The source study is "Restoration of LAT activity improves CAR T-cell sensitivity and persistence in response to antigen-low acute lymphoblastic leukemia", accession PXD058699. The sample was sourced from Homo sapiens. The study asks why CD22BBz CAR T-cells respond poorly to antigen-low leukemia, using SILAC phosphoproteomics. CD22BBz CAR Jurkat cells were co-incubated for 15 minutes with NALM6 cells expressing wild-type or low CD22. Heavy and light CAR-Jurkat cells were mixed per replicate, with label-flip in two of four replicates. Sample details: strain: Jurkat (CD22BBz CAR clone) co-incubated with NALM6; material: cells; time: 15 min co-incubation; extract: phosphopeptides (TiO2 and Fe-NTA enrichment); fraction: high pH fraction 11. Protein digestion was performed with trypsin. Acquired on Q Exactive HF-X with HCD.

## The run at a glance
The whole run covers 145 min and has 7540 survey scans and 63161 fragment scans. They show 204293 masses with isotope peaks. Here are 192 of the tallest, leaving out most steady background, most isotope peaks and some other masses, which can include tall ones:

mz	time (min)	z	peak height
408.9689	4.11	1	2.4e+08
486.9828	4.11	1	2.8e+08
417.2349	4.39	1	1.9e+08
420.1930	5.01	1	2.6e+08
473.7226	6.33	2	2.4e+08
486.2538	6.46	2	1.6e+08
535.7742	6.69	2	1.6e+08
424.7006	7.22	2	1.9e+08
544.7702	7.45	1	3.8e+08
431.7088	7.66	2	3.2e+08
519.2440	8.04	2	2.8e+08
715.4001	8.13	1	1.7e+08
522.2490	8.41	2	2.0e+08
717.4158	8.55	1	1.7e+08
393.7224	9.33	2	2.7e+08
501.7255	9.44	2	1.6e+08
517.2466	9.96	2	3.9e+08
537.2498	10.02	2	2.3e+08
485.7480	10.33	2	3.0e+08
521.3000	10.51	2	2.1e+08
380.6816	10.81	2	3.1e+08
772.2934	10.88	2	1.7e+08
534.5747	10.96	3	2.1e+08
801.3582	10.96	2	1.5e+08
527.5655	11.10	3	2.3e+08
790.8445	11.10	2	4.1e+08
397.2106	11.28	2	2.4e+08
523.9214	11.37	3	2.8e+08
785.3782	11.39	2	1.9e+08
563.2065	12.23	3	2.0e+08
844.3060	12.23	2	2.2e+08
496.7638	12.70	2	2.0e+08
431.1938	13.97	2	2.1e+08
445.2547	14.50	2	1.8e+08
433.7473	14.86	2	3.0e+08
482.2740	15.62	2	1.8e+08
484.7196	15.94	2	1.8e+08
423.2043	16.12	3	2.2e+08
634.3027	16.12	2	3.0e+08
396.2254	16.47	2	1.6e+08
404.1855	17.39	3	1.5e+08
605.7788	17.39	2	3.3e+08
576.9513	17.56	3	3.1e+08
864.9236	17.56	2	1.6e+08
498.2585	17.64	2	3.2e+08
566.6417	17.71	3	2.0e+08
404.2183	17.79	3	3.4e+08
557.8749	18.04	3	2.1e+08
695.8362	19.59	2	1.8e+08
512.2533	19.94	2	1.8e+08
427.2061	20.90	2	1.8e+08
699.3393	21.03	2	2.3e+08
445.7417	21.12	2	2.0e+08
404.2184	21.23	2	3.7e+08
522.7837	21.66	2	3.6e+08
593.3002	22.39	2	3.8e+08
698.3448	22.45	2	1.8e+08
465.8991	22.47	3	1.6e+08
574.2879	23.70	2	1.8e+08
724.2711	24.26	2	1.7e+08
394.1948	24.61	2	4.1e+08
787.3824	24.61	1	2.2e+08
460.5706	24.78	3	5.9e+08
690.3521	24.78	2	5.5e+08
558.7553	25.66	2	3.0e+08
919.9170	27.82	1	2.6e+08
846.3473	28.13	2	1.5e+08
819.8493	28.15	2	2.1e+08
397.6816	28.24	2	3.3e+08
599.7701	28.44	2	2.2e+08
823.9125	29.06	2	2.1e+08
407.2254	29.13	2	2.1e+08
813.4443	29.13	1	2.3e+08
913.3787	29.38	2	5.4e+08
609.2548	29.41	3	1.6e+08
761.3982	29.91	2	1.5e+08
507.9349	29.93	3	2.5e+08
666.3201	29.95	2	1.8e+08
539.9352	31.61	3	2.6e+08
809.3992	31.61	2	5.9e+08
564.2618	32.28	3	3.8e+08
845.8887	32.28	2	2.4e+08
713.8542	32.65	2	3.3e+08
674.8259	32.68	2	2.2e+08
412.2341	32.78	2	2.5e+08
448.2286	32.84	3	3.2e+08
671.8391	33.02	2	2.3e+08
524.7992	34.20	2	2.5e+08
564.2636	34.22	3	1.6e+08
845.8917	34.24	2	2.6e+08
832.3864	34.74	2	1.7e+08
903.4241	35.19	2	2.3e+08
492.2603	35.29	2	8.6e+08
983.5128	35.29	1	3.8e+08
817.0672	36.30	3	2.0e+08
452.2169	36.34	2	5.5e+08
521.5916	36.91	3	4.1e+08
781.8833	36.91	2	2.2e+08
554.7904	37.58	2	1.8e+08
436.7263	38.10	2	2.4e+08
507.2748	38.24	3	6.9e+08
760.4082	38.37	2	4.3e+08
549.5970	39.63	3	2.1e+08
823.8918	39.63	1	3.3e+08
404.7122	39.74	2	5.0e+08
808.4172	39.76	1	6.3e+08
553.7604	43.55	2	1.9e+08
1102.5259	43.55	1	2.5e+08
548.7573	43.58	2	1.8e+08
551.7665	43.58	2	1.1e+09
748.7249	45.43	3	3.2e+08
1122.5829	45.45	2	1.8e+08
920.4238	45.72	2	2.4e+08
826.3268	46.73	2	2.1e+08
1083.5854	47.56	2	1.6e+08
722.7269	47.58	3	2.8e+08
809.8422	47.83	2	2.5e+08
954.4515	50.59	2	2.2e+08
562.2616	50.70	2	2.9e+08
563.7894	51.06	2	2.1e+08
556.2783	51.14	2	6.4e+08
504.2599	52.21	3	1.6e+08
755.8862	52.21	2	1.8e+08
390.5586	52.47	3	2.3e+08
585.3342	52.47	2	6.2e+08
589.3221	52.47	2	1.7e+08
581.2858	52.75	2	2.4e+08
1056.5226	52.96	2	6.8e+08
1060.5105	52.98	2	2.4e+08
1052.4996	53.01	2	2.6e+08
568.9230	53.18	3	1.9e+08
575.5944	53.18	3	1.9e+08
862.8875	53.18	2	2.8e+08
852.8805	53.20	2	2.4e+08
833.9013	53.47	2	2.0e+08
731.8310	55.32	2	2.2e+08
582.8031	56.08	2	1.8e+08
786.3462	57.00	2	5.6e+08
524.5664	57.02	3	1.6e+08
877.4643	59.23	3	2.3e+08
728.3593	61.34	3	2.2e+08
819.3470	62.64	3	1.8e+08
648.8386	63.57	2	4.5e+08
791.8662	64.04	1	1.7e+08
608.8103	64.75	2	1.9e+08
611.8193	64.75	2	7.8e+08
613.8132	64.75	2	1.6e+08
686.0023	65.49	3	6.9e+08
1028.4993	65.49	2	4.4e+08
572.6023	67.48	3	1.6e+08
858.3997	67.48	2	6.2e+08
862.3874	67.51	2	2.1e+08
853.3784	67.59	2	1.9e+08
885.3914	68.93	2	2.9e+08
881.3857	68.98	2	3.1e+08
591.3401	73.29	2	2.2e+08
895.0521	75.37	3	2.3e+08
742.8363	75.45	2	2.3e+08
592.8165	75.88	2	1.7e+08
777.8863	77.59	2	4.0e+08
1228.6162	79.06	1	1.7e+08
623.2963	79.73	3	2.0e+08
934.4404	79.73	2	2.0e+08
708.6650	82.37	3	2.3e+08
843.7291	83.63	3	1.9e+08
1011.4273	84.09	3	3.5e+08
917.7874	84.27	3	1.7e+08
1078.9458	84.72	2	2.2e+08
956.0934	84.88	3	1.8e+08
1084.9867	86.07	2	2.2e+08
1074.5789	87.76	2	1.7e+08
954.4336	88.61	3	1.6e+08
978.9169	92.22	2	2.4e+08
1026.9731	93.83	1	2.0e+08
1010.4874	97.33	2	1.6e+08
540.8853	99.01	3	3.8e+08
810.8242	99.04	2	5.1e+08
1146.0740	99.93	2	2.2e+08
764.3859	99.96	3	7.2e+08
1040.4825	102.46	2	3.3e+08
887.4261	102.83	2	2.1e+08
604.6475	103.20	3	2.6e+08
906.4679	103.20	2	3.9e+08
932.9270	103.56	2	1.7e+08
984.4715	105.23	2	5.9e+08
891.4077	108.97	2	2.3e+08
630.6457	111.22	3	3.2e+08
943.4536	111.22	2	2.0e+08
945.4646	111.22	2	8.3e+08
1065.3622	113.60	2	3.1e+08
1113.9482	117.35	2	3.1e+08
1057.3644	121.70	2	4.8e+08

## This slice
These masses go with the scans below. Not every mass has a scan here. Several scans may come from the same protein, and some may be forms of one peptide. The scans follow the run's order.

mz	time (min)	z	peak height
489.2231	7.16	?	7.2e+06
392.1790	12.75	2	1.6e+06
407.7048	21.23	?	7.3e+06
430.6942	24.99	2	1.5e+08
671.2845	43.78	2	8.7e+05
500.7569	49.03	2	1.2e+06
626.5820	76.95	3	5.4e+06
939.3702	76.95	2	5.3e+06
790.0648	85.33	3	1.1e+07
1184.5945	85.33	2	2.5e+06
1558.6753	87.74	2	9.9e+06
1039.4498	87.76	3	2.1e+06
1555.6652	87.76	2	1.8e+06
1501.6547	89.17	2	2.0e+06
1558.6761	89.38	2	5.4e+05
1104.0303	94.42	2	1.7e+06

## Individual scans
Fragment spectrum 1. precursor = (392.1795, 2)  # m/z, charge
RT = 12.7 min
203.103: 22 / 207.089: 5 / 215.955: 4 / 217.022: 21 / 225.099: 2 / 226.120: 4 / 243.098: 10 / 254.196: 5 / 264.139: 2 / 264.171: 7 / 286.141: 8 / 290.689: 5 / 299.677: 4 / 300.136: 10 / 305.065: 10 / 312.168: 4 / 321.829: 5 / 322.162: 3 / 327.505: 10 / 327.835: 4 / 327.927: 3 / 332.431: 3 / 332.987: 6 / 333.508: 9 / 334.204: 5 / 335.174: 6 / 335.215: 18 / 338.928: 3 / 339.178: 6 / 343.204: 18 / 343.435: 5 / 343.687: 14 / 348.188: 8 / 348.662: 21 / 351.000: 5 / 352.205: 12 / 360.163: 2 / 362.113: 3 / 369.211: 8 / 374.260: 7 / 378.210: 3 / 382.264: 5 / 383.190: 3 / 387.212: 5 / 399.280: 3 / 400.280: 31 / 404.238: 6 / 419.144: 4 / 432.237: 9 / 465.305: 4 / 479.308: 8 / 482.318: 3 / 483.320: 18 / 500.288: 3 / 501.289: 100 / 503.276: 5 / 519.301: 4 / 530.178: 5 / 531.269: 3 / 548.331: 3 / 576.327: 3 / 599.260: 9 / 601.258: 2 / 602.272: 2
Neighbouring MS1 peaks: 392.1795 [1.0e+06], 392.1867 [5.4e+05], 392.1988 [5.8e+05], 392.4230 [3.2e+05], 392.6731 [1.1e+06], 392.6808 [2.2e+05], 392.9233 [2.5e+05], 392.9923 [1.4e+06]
Suggested sequence: SPPS[Phospho]PGR[Label:13C(6)]
Probability: 0.98
Peak labels:
y4-NH3++ 243.10
b3-H2O+ 264.14
y6-H3PO4++ 299.68
y5++ 300.14
y3+ 335.22
y6++ 348.66
int(PPS[Phospho]) 362.11
y4-H3PO4+ 404.24
y5-H3PO4+ 501.29
y5+ 599.26

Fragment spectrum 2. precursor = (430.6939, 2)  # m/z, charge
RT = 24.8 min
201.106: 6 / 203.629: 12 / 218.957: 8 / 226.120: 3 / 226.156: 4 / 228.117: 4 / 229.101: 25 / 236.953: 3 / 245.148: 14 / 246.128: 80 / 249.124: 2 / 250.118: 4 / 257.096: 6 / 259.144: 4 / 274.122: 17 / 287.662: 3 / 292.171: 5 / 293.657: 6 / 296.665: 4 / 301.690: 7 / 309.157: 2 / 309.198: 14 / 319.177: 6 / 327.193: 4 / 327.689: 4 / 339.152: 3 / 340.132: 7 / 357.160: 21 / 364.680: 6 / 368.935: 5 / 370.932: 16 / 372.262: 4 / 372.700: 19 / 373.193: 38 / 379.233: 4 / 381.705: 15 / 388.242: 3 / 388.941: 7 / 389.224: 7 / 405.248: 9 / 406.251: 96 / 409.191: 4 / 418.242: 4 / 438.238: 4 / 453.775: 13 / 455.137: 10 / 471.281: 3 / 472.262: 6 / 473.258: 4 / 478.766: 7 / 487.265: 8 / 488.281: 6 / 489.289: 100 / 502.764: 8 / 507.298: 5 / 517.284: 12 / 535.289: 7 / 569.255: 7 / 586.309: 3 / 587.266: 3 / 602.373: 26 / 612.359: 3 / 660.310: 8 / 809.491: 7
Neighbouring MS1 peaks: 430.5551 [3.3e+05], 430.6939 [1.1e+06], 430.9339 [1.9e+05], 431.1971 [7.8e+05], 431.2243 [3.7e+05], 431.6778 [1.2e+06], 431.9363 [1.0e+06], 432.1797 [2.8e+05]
Suggested sequence: MAAT[Phospho]MKK
Probability: 0.50
Lower-ranked matches: something else (0.50)
Peak labels:
y4-H3PO4++ 245.15
a3+ 246.13
b3+ 274.12
b4-H3PO4+ 357.16
precursor-H3PO4++ 381.71
y3-NH3+ 389.22
y3+ 406.25
b4+ 455.14
y4-H3PO4+ 489.29
y4-H2O+ 569.26
y4+ 587.27

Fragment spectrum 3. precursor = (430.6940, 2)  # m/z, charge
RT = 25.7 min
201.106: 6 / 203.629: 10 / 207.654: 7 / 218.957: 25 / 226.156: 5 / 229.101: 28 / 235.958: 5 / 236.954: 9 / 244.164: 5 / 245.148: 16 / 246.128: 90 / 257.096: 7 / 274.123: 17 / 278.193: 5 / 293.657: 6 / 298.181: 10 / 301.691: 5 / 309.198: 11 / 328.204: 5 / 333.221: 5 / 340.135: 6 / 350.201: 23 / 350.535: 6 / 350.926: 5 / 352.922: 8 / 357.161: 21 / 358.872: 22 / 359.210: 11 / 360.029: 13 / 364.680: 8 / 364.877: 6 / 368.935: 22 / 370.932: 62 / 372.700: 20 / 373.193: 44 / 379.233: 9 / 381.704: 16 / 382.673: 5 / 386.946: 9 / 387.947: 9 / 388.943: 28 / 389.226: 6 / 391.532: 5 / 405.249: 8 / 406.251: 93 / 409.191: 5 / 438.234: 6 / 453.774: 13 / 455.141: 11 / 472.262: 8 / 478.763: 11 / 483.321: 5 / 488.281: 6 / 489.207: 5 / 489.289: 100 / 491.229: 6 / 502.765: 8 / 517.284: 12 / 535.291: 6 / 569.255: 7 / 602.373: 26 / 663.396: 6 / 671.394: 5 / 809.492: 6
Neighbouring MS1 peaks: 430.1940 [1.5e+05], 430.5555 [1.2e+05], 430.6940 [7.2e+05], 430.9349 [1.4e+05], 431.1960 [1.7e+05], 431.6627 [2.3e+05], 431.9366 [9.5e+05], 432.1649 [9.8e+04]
Suggested sequence: MAAT[Phospho]MKK
Probability: 0.50
Lower-ranked matches: something else (0.50)
Peak labels:
y4-H3PO4++ 245.15
a3+ 246.13
b3+ 274.12
b4-H3PO4+ 357.16
precursor-H3PO4++ 381.70
y3-NH3+ 389.23
y3+ 406.25
b4+ 455.14
y4-H3PO4+ 489.29
y4-H2O+ 569.26

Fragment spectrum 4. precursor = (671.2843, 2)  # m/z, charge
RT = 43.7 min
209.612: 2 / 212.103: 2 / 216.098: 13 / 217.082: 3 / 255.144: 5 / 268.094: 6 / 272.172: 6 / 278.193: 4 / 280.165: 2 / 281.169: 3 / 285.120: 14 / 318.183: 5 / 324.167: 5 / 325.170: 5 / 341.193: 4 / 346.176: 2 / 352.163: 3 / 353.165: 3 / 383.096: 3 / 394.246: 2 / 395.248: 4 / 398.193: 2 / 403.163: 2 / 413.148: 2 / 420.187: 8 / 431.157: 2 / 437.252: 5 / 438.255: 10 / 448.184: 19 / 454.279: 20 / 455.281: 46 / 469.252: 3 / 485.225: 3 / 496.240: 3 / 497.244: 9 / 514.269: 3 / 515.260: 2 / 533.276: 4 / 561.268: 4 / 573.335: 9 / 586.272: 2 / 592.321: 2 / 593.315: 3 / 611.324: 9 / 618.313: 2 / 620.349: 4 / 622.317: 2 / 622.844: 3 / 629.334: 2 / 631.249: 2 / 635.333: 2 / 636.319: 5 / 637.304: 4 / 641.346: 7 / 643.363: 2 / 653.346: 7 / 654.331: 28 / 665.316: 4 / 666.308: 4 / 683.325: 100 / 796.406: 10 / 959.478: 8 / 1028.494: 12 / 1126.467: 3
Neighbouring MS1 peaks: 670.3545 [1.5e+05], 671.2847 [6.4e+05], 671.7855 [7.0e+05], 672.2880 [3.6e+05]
Suggested sequence: SQS[Phospho]YIPTSGC[Carbamidomethyl]R[Label:13C(6)]
Probability: 0.99
Peak labels:
b2+ 216.10
b3-H3PO4+ 285.12
b3+ 383.10
y3+ 398.19
b4-H3PO4+ 448.18
y4+ 485.23
b5-H3PO4+ 561.27
y5+ 586.27
y6-H2O+ 665.32
y6-NH3+ 666.31
y6+ 683.33
y7+ 796.41
y8+ 959.48
y9-H3PO4+ 1028.49
y9+ 1126.47

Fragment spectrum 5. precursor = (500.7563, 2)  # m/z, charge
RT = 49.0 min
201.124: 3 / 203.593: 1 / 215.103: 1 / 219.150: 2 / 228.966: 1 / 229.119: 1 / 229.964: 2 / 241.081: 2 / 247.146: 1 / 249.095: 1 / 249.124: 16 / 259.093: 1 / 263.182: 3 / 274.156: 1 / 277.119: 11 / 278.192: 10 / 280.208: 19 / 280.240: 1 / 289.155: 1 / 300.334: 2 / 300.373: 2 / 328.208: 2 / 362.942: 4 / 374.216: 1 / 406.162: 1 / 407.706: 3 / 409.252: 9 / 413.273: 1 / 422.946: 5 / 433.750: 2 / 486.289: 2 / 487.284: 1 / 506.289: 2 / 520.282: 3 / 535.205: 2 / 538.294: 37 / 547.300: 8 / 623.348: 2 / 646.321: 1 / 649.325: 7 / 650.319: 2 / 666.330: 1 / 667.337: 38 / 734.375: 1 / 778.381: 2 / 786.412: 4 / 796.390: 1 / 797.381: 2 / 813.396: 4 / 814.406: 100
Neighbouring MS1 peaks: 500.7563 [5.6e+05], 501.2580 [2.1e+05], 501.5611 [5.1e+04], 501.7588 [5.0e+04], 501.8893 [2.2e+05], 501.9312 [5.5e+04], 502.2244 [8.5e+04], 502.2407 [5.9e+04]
Suggested sequence: SVFEEEVR[Label:13C(6)]
Probability: 0.99
Peak labels:
int(EV-CO) 201.12
int(VF-CO) 219.15
int(EV) 229.12
int(EE-H2O) 241.08
int(VF) 247.15
int(FE-CO) 249.12
int(EE) 259.09
y2-NH3+ 263.18
int(FE) 277.12
y2+ 280.21
int(FEE) 406.16
y6++ 407.71
y3+ 409.25
y4-H2O+ 520.28
int(FEEE) 535.21
y4+ 538.29
y5-H2O+ 649.33
y5+ 667.34
y6-H2O+ 796.39
y6-NH3+ 797.38
y6+ 814.41

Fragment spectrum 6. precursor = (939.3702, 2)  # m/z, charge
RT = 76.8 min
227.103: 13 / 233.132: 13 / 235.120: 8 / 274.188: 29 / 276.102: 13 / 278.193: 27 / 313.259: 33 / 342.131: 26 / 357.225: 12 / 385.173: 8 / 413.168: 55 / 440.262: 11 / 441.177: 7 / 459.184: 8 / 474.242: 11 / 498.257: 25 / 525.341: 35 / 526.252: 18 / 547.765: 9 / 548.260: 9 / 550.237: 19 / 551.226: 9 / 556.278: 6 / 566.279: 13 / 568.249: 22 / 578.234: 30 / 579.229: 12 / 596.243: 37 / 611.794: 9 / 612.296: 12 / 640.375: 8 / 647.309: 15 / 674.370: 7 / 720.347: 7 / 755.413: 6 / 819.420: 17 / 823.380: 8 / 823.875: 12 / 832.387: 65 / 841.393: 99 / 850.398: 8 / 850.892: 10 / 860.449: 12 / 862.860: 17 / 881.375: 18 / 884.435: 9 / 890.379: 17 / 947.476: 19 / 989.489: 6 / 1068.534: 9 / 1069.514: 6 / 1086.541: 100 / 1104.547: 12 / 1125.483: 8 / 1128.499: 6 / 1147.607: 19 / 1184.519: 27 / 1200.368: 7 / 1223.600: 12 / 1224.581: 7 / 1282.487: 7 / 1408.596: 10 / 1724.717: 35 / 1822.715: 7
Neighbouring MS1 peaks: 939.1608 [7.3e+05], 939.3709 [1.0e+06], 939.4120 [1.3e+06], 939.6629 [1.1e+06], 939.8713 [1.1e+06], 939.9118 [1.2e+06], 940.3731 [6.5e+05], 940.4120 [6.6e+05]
Suggested sequence: ENNTHPEWS[Phospho]FTT[Phospho]VR
Probability: 0.65
Lower-ranked matches: ENNTHPEWSFT[Phospho]T[Phospho]VR (0.20); something else (0.15)
The doubt is over which residue is modified.
Peak labels (first sequence):
y2+ 274.19
y3-H3PO4+ 357.23
b4-H2O+ 441.18
b4+ 459.18
a5+ 568.25
b5-H2O+ 578.23
b5+ 596.24
precursor-H3PO4++ 890.38
y9-H3PO4+ 1184.52
y9+ 1282.49

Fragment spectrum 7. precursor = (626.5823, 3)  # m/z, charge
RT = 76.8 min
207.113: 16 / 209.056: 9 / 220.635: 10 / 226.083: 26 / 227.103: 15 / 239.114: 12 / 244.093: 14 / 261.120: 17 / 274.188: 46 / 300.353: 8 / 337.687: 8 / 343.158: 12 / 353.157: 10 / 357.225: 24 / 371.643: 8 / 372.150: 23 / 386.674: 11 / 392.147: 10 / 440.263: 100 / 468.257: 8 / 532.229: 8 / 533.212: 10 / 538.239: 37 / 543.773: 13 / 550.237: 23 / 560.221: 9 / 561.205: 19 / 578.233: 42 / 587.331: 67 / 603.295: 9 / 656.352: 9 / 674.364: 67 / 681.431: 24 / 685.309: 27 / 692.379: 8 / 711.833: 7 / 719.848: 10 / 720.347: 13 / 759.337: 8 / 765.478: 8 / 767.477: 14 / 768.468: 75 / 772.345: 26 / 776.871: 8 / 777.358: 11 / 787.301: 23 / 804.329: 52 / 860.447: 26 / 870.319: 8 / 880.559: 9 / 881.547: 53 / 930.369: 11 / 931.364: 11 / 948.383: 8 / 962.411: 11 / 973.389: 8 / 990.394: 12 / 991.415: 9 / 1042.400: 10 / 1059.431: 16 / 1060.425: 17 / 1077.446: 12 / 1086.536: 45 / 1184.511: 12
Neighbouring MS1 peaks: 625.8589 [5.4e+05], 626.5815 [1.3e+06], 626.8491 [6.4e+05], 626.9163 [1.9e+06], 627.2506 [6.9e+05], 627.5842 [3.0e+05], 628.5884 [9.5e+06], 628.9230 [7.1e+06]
Suggested sequence: ENNTHPEWSFT[Phospho]T[Phospho]VR
Probability: 0.98
Peak labels:
b2-H2O+ 226.08
b2+ 244.09
y2+ 274.19
y5-H3PO4++ 343.16
int(NTH) 353.16
y3-H3PO4+ 357.23
y6-H3PO4++ 386.67
y5++ 392.15
y4-H3PO4+ 538.24
int(HPEW) 550.24
b5-H2O+ 578.23
y5-H3PO4+ 685.31
y6-H3PO4+ 772.35
b7-H2O+ 804.33
y6+ 870.32
b8-H2O+ 990.39
b9-H2O+ 1077.45
y9-H3PO4+ 1184.51

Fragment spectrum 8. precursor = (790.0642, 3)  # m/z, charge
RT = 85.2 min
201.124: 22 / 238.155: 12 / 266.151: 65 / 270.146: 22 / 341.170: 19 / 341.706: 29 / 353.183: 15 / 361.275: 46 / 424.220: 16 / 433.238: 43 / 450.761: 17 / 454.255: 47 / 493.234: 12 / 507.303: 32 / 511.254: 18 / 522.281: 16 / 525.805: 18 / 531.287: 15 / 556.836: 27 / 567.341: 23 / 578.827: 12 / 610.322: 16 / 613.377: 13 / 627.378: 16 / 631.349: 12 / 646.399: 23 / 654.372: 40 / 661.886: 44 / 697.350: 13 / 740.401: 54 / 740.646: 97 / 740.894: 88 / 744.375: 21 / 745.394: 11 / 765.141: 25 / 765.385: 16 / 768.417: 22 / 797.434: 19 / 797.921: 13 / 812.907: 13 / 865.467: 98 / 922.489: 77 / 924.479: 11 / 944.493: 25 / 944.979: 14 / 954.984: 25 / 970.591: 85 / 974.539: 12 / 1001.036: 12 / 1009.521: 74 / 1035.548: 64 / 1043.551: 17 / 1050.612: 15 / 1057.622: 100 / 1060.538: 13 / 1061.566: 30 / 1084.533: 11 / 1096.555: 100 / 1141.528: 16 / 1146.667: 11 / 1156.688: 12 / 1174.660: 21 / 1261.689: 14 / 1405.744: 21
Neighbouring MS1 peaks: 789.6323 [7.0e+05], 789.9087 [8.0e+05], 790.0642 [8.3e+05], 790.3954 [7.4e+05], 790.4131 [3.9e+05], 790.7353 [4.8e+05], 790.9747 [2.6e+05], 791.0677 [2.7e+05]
Suggested sequence: SIS[Phospho]LTR[Label:13C(6)]PGSSSLSSGPNSILC[Carbamidomethyl]R[Label:13C(6)]
Probability: 0.99
Peak labels:
b2+ 201.12
b3-H3PO4+ 270.15
y2+ 341.17
y7++ 433.24
y3+ 454.26
b11-H3PO4++ 531.29
y4+ 567.34
b13-H3PO4++ 631.35
b6-H3PO4+ 646.40
y5+ 654.37
b6+ 744.38
y6+ 768.42
y16++ 812.91
y7+ 865.47
y8+ 922.49
y18++ 944.49
b10-H3PO4+ 974.54
y19++ 1001.04
y9+ 1009.52
y20-H3PO4++ 1035.55
b11-H3PO4+ 1061.57
y20++ 1084.53
y10+ 1096.56
b11-H2O+ 1141.53
b12-H3PO4+ 1174.66
b13-H3PO4+ 1261.69
b15-H3PO4+ 1405.74

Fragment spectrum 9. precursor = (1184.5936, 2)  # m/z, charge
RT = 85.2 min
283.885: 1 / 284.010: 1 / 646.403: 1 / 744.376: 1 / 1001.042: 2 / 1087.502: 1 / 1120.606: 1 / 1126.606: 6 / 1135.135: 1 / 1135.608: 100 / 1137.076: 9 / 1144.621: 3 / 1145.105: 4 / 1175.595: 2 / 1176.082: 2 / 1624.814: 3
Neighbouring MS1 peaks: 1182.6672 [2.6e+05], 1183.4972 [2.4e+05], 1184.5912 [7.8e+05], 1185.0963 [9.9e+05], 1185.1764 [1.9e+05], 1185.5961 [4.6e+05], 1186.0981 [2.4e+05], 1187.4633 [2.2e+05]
Suggested sequence: S[Phospho]ISLTR[Label:13C(6)]PGSSSLSSGPNSILC[Carbamidomethyl]R[Label:13C(6)]
Probability: 0.30
Lower-ranked matches: SIS[Phospho]LTR[Label:13C(6)]PGSSSLSSGPNSILC[Carbamidomethyl]R[Label:13C(6)] (0.25); something else (0.45)
The doubt is over which residue is modified.
Peak labels (first sequence):
b6-H3PO4+ 646.40
b6+ 744.38
y19++ 1001.04
precursor-H3PO4++ 1135.61
precursor-H2O++ 1175.60
precursor-NH3++ 1176.08
y16+ 1624.81

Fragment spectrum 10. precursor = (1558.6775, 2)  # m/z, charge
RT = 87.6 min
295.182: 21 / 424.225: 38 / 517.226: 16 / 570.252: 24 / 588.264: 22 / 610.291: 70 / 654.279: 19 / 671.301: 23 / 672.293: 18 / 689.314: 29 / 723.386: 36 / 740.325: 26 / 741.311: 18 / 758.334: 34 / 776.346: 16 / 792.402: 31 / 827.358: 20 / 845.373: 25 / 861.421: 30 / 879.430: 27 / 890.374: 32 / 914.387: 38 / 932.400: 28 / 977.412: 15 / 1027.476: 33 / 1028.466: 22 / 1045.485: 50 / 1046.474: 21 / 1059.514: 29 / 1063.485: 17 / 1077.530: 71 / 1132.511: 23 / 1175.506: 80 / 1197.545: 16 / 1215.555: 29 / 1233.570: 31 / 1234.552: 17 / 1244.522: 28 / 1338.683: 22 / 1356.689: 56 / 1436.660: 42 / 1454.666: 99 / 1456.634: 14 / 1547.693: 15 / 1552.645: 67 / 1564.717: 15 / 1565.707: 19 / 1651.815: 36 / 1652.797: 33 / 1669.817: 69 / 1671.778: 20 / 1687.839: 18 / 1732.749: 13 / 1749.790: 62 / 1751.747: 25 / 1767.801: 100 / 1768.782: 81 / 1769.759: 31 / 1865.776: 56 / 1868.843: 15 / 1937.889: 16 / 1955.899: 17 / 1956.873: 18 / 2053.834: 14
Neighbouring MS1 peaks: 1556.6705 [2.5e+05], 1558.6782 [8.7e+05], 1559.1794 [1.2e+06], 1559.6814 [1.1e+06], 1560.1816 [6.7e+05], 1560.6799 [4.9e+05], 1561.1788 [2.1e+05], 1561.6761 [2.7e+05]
Suggested sequence: NSVDTATSSSLSTPSEPLS[Phospho]PTSS[Phospho]LGEER[Label:13C(6)]N
Probability: 0.95
Peak labels:
y2+ 295.18
y3+ 424.23
b5+ 517.23
b6-H2O+ 570.25
b6+ 588.26
y5+ 610.29
b7-H2O+ 671.30
b7-NH3+ 672.29
b7+ 689.31
y6+ 723.39
b8-H2O+ 758.33
b8+ 776.35
y7-H3PO4+ 792.40
b9-H2O+ 845.37
y8-H3PO4+ 879.43
y7+ 890.37
b10-H2O+ 932.40
y8+ 977.41
b11-H2O+ 1045.49
b11-NH3+ 1046.47
b11+ 1063.49
y10-H3PO4+ 1077.53
b12-H2O+ 1132.51
y10+ 1175.51
b13-H2O+ 1233.57
b13-NH3+ 1234.55
y11-H3PO4+ 1244.52
y13-H3PO4+ 1454.67
b16-NH3+ 1547.69
y13+ 1552.65
b16+ 1564.72
b16+ iso1 1565.71
y16-H3PO4+ 1767.80
y16+ 1865.78
y17-H3PO4+ 1868.84
y18-H3PO4+ 1955.90
y18+ 2053.83

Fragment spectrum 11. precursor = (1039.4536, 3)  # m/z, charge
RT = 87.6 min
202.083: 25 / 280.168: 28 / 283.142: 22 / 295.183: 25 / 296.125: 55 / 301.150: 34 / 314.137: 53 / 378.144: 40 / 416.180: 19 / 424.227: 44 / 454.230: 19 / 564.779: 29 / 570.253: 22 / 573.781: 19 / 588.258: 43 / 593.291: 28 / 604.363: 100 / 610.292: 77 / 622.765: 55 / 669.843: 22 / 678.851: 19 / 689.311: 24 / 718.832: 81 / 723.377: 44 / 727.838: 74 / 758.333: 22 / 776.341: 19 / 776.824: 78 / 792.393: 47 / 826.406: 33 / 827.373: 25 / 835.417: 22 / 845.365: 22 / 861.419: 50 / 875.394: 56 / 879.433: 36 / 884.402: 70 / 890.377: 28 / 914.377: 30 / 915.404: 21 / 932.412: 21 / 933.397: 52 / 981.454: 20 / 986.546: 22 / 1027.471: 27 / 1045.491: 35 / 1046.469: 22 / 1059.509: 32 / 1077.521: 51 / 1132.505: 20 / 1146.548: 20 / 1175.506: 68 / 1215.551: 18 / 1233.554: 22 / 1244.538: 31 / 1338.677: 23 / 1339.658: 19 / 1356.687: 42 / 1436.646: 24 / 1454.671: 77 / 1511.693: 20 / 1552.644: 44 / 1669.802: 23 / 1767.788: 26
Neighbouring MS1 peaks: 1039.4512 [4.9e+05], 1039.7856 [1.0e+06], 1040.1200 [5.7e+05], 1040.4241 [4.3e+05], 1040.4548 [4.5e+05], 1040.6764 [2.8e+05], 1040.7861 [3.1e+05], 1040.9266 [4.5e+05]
Same neutral mass as scan 10, in a different charge state and at about the same time. The peaks in common include scan 10's b8+, y2+, y3+, y5+, y6+, y7+, y10+ and y13+.
Suggested sequence: NSVDTATSSSLSTPSEPLS[Phospho]PTSS[Phospho]LGEER[Label:13C(6)]N
Probability: 0.99
Peak labels:
b2+ 202.08
b3-H2O+ 283.14
y2+ 295.18
int(PSE-H2O) 296.13
b3+ 301.15
int(PSE) 314.14
int(PLS[Phospho]) 378.14
b4+ 416.18
y3+ 424.23
b6-H2O+ 570.25
b6+ 588.26
y5+ 610.29
y11-H3PO4++ 622.77
b7+ 689.31
y6+ 723.38
y13-H3PO4++ 727.84
b8-H2O+ 758.33
b8+ 776.34
y13++ 776.82
y7-H3PO4+ 792.39
b9-H2O+ 845.37
y8-H3PO4+ 879.43
y16-H3PO4++ 884.40
y7+ 890.38
b10-H2O+ 932.41
y16++ 933.40
b11-H2O+ 1045.49
b11-NH3+ 1046.47
y10-H3PO4+ 1077.52
b12-H2O+ 1132.51
y10+ 1175.51
b13-H2O+ 1233.55
y11-H3PO4+ 1244.54
y13-H3PO4+ 1454.67
y13+ 1552.64
y16-H3PO4+ 1767.79

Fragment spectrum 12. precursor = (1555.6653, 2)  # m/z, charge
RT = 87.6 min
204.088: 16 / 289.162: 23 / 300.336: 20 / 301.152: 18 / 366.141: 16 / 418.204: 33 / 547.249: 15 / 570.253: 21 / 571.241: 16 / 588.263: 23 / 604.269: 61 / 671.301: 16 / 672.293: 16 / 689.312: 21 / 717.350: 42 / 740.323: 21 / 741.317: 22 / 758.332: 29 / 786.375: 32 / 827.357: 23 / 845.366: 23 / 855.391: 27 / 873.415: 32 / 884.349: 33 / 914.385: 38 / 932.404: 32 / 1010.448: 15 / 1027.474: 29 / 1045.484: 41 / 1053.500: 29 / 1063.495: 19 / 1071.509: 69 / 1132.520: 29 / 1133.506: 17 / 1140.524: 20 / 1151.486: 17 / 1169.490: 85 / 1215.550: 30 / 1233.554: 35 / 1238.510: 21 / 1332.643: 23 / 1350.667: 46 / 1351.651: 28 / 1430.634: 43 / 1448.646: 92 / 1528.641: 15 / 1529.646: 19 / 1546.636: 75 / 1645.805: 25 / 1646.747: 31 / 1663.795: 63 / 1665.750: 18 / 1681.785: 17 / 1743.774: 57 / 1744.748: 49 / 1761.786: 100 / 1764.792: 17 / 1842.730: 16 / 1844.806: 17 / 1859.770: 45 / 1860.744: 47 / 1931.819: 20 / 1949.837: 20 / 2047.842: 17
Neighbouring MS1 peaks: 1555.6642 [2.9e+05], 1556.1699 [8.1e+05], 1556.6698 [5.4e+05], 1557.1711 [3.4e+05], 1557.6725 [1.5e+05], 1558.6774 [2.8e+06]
Relative to scan 11, the neutral mass is about 6.02 Da lighter. The peaks in common include scan 11's b3+, b6+ and b7+. Shifted by that mass: that scan's y2+ to 289.16, y3+ to 418.20, y5+ to 604.27, y6+ to 717.35, y7+ to 884.35.
Suggested sequence: NSVDTATSSSLSTPSEPLS[Phospho]PTSS[Phospho]LGEERN
Probability: 0.95
Peak labels:
y2+ 289.16
b3+ 301.15
y3+ 418.20
y4+ 547.25
b6-H2O+ 570.25
b6-NH3+ 571.24
b6+ 588.26
y5+ 604.27
b7-H2O+ 671.30
b7-NH3+ 672.29
b7+ 689.31
y6+ 717.35
b8-H2O+ 758.33
y7-H3PO4+ 786.38
b9-H2O+ 845.37
y8-H3PO4+ 873.42
y7+ 884.35
b10-H2O+ 932.40
b11-H2O+ 1045.48
b11+ 1063.50
y10-H3PO4+ 1071.51
b12-H2O+ 1132.52
b12-NH3+ 1133.51
y10-H2O+ 1151.49
y10+ 1169.49
b13-H2O+ 1233.55
y11-H3PO4+ 1238.51
y13-H3PO4+ 1448.65
y13+ 1546.64
y16-H3PO4+ 1761.79
y16-NH3+ 1842.73
y16+ 1859.77
y18-H3PO4+ 1949.84
y18+ 2047.84

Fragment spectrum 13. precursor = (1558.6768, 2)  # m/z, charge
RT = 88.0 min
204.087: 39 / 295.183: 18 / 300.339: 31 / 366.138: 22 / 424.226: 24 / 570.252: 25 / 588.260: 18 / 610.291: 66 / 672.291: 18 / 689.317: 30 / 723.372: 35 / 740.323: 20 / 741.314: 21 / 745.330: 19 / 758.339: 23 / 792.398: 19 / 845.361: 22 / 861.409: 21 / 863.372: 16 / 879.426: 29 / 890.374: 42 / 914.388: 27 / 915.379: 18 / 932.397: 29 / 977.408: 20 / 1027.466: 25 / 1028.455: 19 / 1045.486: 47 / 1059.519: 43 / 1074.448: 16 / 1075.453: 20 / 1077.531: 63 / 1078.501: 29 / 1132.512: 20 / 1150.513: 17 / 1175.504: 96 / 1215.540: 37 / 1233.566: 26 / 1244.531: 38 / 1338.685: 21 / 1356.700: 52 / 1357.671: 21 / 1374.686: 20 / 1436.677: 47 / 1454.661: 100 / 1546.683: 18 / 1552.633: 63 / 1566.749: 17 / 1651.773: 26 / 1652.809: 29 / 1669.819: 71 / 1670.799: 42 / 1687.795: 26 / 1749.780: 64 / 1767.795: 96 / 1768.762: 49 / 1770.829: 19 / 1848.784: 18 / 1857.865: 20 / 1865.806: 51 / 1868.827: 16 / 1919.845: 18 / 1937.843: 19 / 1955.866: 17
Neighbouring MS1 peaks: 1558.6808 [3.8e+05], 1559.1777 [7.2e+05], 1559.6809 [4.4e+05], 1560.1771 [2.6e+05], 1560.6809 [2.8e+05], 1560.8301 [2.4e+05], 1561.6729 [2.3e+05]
Same neutral mass as scan 11, at another charge and at about the same time. Shared peaks include that scan's b7+, y2+, y3+, y5+, y6+, y7+, y10+ and y13+.
Suggested sequence: NSVDTATSSSLSTPSEPLS[Phospho]PTSS[Phospho]LGEER[Label:13C(6)]N
Probability: 0.90
Lower-ranked matches: NSVDTATSSSLSTPSEPLS[Phospho]PTS[Phospho]SLGEER[Label:13C(6)]N (0.05)
The doubt is over which residue is modified.
Peak labels (first sequence):
y2+ 295.18
y3+ 424.23
b6-H2O+ 570.25
b6+ 588.26
y5+ 610.29
b7-NH3+ 672.29
b7+ 689.32
y6+ 723.37
b8-H2O+ 758.34
y7-H3PO4+ 792.40
b9-H2O+ 845.36
b9+ 863.37
y8-H3PO4+ 879.43
y7+ 890.37
b10-H2O+ 932.40
y8+ 977.41
b11-H2O+ 1045.49
y19-NH3++ 1075.45
y10-H3PO4+ 1077.53
y20-H3PO4++ 1078.50
b12-H2O+ 1132.51
b12+ 1150.51
y10+ 1175.50
b13-H2O+ 1233.57
y11-H3PO4+ 1244.53
y13-H3PO4+ 1454.66
b16-H2O+ 1546.68
y13+ 1552.63
y16-H3PO4+ 1767.80
y17-H3PO4+ 1868.83
y18-H3PO4+ 1955.87

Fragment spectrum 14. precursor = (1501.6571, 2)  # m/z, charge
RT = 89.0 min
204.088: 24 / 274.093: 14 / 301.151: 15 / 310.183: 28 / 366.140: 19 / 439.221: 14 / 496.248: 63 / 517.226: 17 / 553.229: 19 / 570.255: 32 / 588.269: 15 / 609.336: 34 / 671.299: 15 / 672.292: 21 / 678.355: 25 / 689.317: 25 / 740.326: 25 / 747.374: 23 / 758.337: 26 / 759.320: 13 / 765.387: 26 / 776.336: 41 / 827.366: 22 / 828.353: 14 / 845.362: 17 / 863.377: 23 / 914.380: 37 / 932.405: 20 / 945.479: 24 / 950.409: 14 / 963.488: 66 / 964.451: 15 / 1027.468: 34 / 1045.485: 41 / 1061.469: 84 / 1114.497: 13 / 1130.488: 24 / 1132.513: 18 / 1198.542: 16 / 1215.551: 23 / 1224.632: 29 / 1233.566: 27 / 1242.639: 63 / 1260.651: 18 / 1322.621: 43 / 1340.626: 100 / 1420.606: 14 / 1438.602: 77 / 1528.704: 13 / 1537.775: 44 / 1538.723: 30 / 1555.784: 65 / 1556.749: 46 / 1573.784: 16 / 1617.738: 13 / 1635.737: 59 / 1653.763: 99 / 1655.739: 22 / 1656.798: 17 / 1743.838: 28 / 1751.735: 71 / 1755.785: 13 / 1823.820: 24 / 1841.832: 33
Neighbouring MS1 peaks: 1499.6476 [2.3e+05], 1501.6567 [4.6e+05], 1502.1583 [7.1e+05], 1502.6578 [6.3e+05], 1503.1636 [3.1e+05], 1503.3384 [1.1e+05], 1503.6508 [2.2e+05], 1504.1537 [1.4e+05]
Relative to scan 11, this peptide measures about 114.04 Da lighter. The peaks in common include scan 11's b3+, b6+, b7+ and b8+. Moved by the same mass: that scan's y3+ to 310.18 (y2+ here), y5+ to 496.25 (y4+ here), y6+ to 609.34 (y5+ here), y10+ to 1061.47 (y9+ here), y13+ to 1438.60 (y12+ here).
Suggested sequence: NSVDTATSSSLSTPSEPLS[Phospho]PTSS[Phospho]LGEER[Label:13C(6)]
Probability: 0.65
Lower-ranked matches: NSVDTATSSSLSTPSEPLS[Phospho]PT[Phospho]SSLGEER[Label:13C(6)] (0.15); NSVDTATSSSLSTPSEPLS[Phospho]PTS[Phospho]SLGEER[Label:13C(6)] (0.15)
The doubt is over which residue is modified.
Peak labels (first sequence):
b3+ 301.15
y2+ 310.18
y3+ 439.22
y4+ 496.25
b5+ 517.23
b6-H2O+ 570.26
b6+ 588.27
y5+ 609.34
b7-H2O+ 671.30
b7-NH3+ 672.29
y6-H3PO4+ 678.36
b7+ 689.32
b8-H2O+ 758.34
b8-NH3+ 759.32
y7-H3PO4+ 765.39
b8+ 776.34
y15-H3PO4++ 827.37
b9-H2O+ 845.36
b9+ 863.38
b10-H2O+ 932.41
b10+ 950.41
y9-H3PO4+ 963.49
b11-H2O+ 1045.49
y9+ 1061.47
y10-H3PO4+ 1130.49
b12-H2O+ 1132.51
b13-H2O+ 1233.57
y12-H3PO4+ 1340.63
y12-H2O+ 1420.61
y12+ 1438.60
y15-H3PO4+ 1653.76
y15+ 1751.74
y17-H3PO4+ 1841.83

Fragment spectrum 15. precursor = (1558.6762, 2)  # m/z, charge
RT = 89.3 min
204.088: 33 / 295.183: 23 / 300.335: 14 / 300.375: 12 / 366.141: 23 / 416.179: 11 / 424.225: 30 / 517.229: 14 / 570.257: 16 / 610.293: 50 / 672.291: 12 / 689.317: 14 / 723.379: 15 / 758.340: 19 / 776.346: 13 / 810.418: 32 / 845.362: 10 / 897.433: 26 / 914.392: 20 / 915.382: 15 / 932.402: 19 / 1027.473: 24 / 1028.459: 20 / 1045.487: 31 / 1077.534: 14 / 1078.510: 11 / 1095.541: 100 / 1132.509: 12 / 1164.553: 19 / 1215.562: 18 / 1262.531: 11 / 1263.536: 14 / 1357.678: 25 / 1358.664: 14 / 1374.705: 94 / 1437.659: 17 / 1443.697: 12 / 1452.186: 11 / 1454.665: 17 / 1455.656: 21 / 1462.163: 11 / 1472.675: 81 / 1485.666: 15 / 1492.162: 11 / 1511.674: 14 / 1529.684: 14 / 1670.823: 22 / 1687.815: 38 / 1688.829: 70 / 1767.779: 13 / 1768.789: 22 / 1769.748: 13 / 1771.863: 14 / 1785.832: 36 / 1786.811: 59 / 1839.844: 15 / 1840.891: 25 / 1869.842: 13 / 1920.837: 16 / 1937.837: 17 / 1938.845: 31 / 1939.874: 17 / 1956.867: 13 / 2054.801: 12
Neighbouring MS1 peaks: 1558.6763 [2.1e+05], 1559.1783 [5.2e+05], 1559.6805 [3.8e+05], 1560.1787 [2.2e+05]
Same neutral mass as scan 11, at another charge, but 2 min later. A modification may sit on another residue here, which would move the fragments between the two sites. The peaks in common include that scan's b4+, b7+, b8+, y2+, y3+, y5+ and y6+.
Suggested sequence: NSVDTATSS[Phospho]SLSTPSEPLS[Phospho]PTSSLGEER[Label:13C(6)]N
Probability: 0.70
Lower-ranked matches: NSVDTATSSS[Phospho]LSTPSEPLS[Phospho]PTSSLGEER[Label:13C(6)]N (0.15); NSVDTATS[Phospho]SSLSTPSEPLS[Phospho]PTSSLGEER[Label:13C(6)]N (0.10); NSVDTATSSSLST[Phospho]PSEPLS[Phospho]PTSSLGEER[Label:13C(6)]N (0.05)
The doubt is over which residue is modified.
Peak labels (first sequence):
y2+ 295.18
b4+ 416.18
y3+ 424.23
b5+ 517.23
b6-H2O+ 570.26
y5+ 610.29
b7-NH3+ 672.29
b7+ 689.32
y6+ 723.38
b8-H2O+ 758.34
b8+ 776.35
y7+ 810.42
b9-H3PO4+ 845.36
y8+ 897.43
b10-H3PO4+ 932.40
b11-H3PO4+ 1045.49
y10-H2O+ 1077.53
y10-NH3+ 1078.51
y10+ 1095.54
b12-H3PO4+ 1132.51
y11-H3PO4+ 1164.55
y11+ 1262.53
y11+ iso1 1263.54
y13-H3PO4+ 1374.71
y13-H2O+ 1454.67
y13-NH3+ 1455.66
y13+ 1472.68
y16-H3PO4+ 1687.82
y16-H3PO4+ iso1 1688.83
y16-H2O+ 1767.78
y16-NH3+ 1768.79
y16+ 1785.83
y17-NH3+ 1869.84
y18-NH3+ 1956.87

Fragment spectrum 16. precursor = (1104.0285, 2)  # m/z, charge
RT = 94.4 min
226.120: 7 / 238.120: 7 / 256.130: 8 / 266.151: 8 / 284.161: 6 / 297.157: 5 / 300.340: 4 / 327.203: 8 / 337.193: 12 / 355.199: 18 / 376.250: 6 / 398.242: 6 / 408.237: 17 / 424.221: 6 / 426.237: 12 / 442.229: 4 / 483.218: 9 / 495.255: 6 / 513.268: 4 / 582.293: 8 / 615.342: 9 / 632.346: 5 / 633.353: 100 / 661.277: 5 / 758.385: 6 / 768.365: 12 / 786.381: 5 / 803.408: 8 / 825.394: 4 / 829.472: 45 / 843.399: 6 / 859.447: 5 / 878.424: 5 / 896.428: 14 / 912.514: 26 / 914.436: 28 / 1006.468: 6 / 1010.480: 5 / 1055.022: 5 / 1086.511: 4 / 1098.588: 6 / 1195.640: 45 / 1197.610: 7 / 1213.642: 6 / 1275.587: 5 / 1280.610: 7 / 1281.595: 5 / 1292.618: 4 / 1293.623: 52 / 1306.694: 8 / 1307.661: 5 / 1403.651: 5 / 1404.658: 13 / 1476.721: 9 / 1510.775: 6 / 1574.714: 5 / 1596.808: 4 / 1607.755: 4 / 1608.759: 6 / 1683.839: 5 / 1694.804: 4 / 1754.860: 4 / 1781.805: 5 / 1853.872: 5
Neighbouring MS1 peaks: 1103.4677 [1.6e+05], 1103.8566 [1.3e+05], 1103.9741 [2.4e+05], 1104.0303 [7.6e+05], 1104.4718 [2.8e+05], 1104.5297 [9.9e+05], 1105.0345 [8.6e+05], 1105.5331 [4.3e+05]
Suggested sequence: APSVASSWQPWT[Phospho]PVPQAGEK[Label:2H(4)]
Probability: 0.99
Peak labels:
int(QP) 226.12
b3-H2O+ 238.12
b3+ 256.13
int(PSV-H2O) 266.15
int(PSV) 284.16
int(PQA) 297.16
a4+ 327.20
b4-H2O+ 337.19
b4+ 355.20
a5+ 398.24
y4+ 408.24
b5+ 426.24
int(PSVAS) 442.23
int(PQAGE) 483.22
b6-H2O+ 495.26
b6+ 513.27
b7-H2O+ 582.29
y6-H2O+ 615.34
y6+ 633.35
int(PWT[Phospho]PV) 661.28
a8+ 758.39
b8-H2O+ 768.37
b8+ 786.38
y8+ 829.47
b9-H2O+ 896.43
y9-H3PO4+ 912.51
b9+ 914.44
y9+ 1010.48
y10-H3PO4+ 1098.59
y11-H3PO4+ 1195.64
b12-H3PO4+ 1280.61
y11+ 1293.62
y12-H2O+ 1403.65
y12-NH3+ 1404.66
b14-H3PO4+ 1476.72
b14+ 1574.71
y14-H3PO4+ 1596.81
y13+ 1607.76
y13+ iso1 1608.76
y15-H3PO4+ 1683.84
y14+ 1694.80
y16-H3PO4+ 1754.86
y15+ 1781.81

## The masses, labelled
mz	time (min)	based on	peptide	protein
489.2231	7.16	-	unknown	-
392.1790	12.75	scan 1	SPPS[Phospho]PGR[Label:13C(6)]	LMNB2 (or a close relative)
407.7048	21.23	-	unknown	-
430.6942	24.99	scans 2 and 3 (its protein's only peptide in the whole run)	MAAT[Phospho]MKK (uncertain)	PFDN4, if the peptide is right (rests on one peptide)
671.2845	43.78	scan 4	SQS[Phospho]YIPTSGC[Carbamidomethyl]R[Label:13C(6)]	PLEKHA2
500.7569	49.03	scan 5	SVFEEEVR[Label:13C(6)]	LMNB2
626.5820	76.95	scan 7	ENNTHPEWSFT[Phospho]T[Phospho]VR	STK26
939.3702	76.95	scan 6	ENNTHPEWS[Phospho]FTT[Phospho]VR (site uncertain)	STK26
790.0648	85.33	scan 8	SIS[Phospho]LTR[Label:13C(6)]PGSSSLSSGPNSILC[Carbamidomethyl]R[Label:13C(6)]	PLEKHA2
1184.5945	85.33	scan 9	S[Phospho]ISLTR[Label:13C(6)]PGSSSLSSGPNSILC[Carbamidomethyl]R[Label:13C(6)] (only a guess)	PLEKHA2, if the peptide is right
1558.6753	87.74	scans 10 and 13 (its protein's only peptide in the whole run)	NSVDTATSSSLSTPSEPLS[Phospho]PTSS[Phospho]LGEER[Label:13C(6)]N	GYS1 (rests on one peptide)
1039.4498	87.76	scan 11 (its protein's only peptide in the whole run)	NSVDTATSSSLSTPSEPLS[Phospho]PTSS[Phospho]LGEER[Label:13C(6)]N	GYS1 (rests on one peptide)
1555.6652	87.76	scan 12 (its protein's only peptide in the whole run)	NSVDTATSSSLSTPSEPLS[Phospho]PTSS[Phospho]LGEERN	GYS1 (rests on one peptide)
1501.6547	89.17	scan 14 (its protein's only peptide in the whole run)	NSVDTATSSSLSTPSEPLS[Phospho]PTSS[Phospho]LGEER[Label:13C(6)] (site uncertain)	GYS1 (rests on one peptide)
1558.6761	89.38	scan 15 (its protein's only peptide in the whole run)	NSVDTATSS[Phospho]SLSTPSEPLS[Phospho]PTSSLGEER[Label:13C(6)]N (site uncertain)	GYS1 (rests on one peptide)
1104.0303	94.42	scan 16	APSVASSWQPWT[Phospho]PVPQAGEK[Label:2H(4)]	PLEKHA2

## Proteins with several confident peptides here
- Scans 1 and 5: 2 peptides of Lamin-B2 (LMNB2, Q03252). These scans cover residues 2-8 and 224-231 of its 620 residues. 1 of the peptides could also come from a close relative.
- Scans 4, 8 and 16: 3 peptides of Pleckstrin homology domain-containing family A member 2 (PLEKHA2, Q9HB19). These scans cover residues 182-192, 312-333 and 347-366 of its 425 residues. Scan 9 may belong here too.
- Scans 10, 11, 12, 13, 14 and 15: 2 peptides of Glycogen [starch] synthase, muscle (GYS1, P13807). These scans cover residues 709-737 of its 737 residues.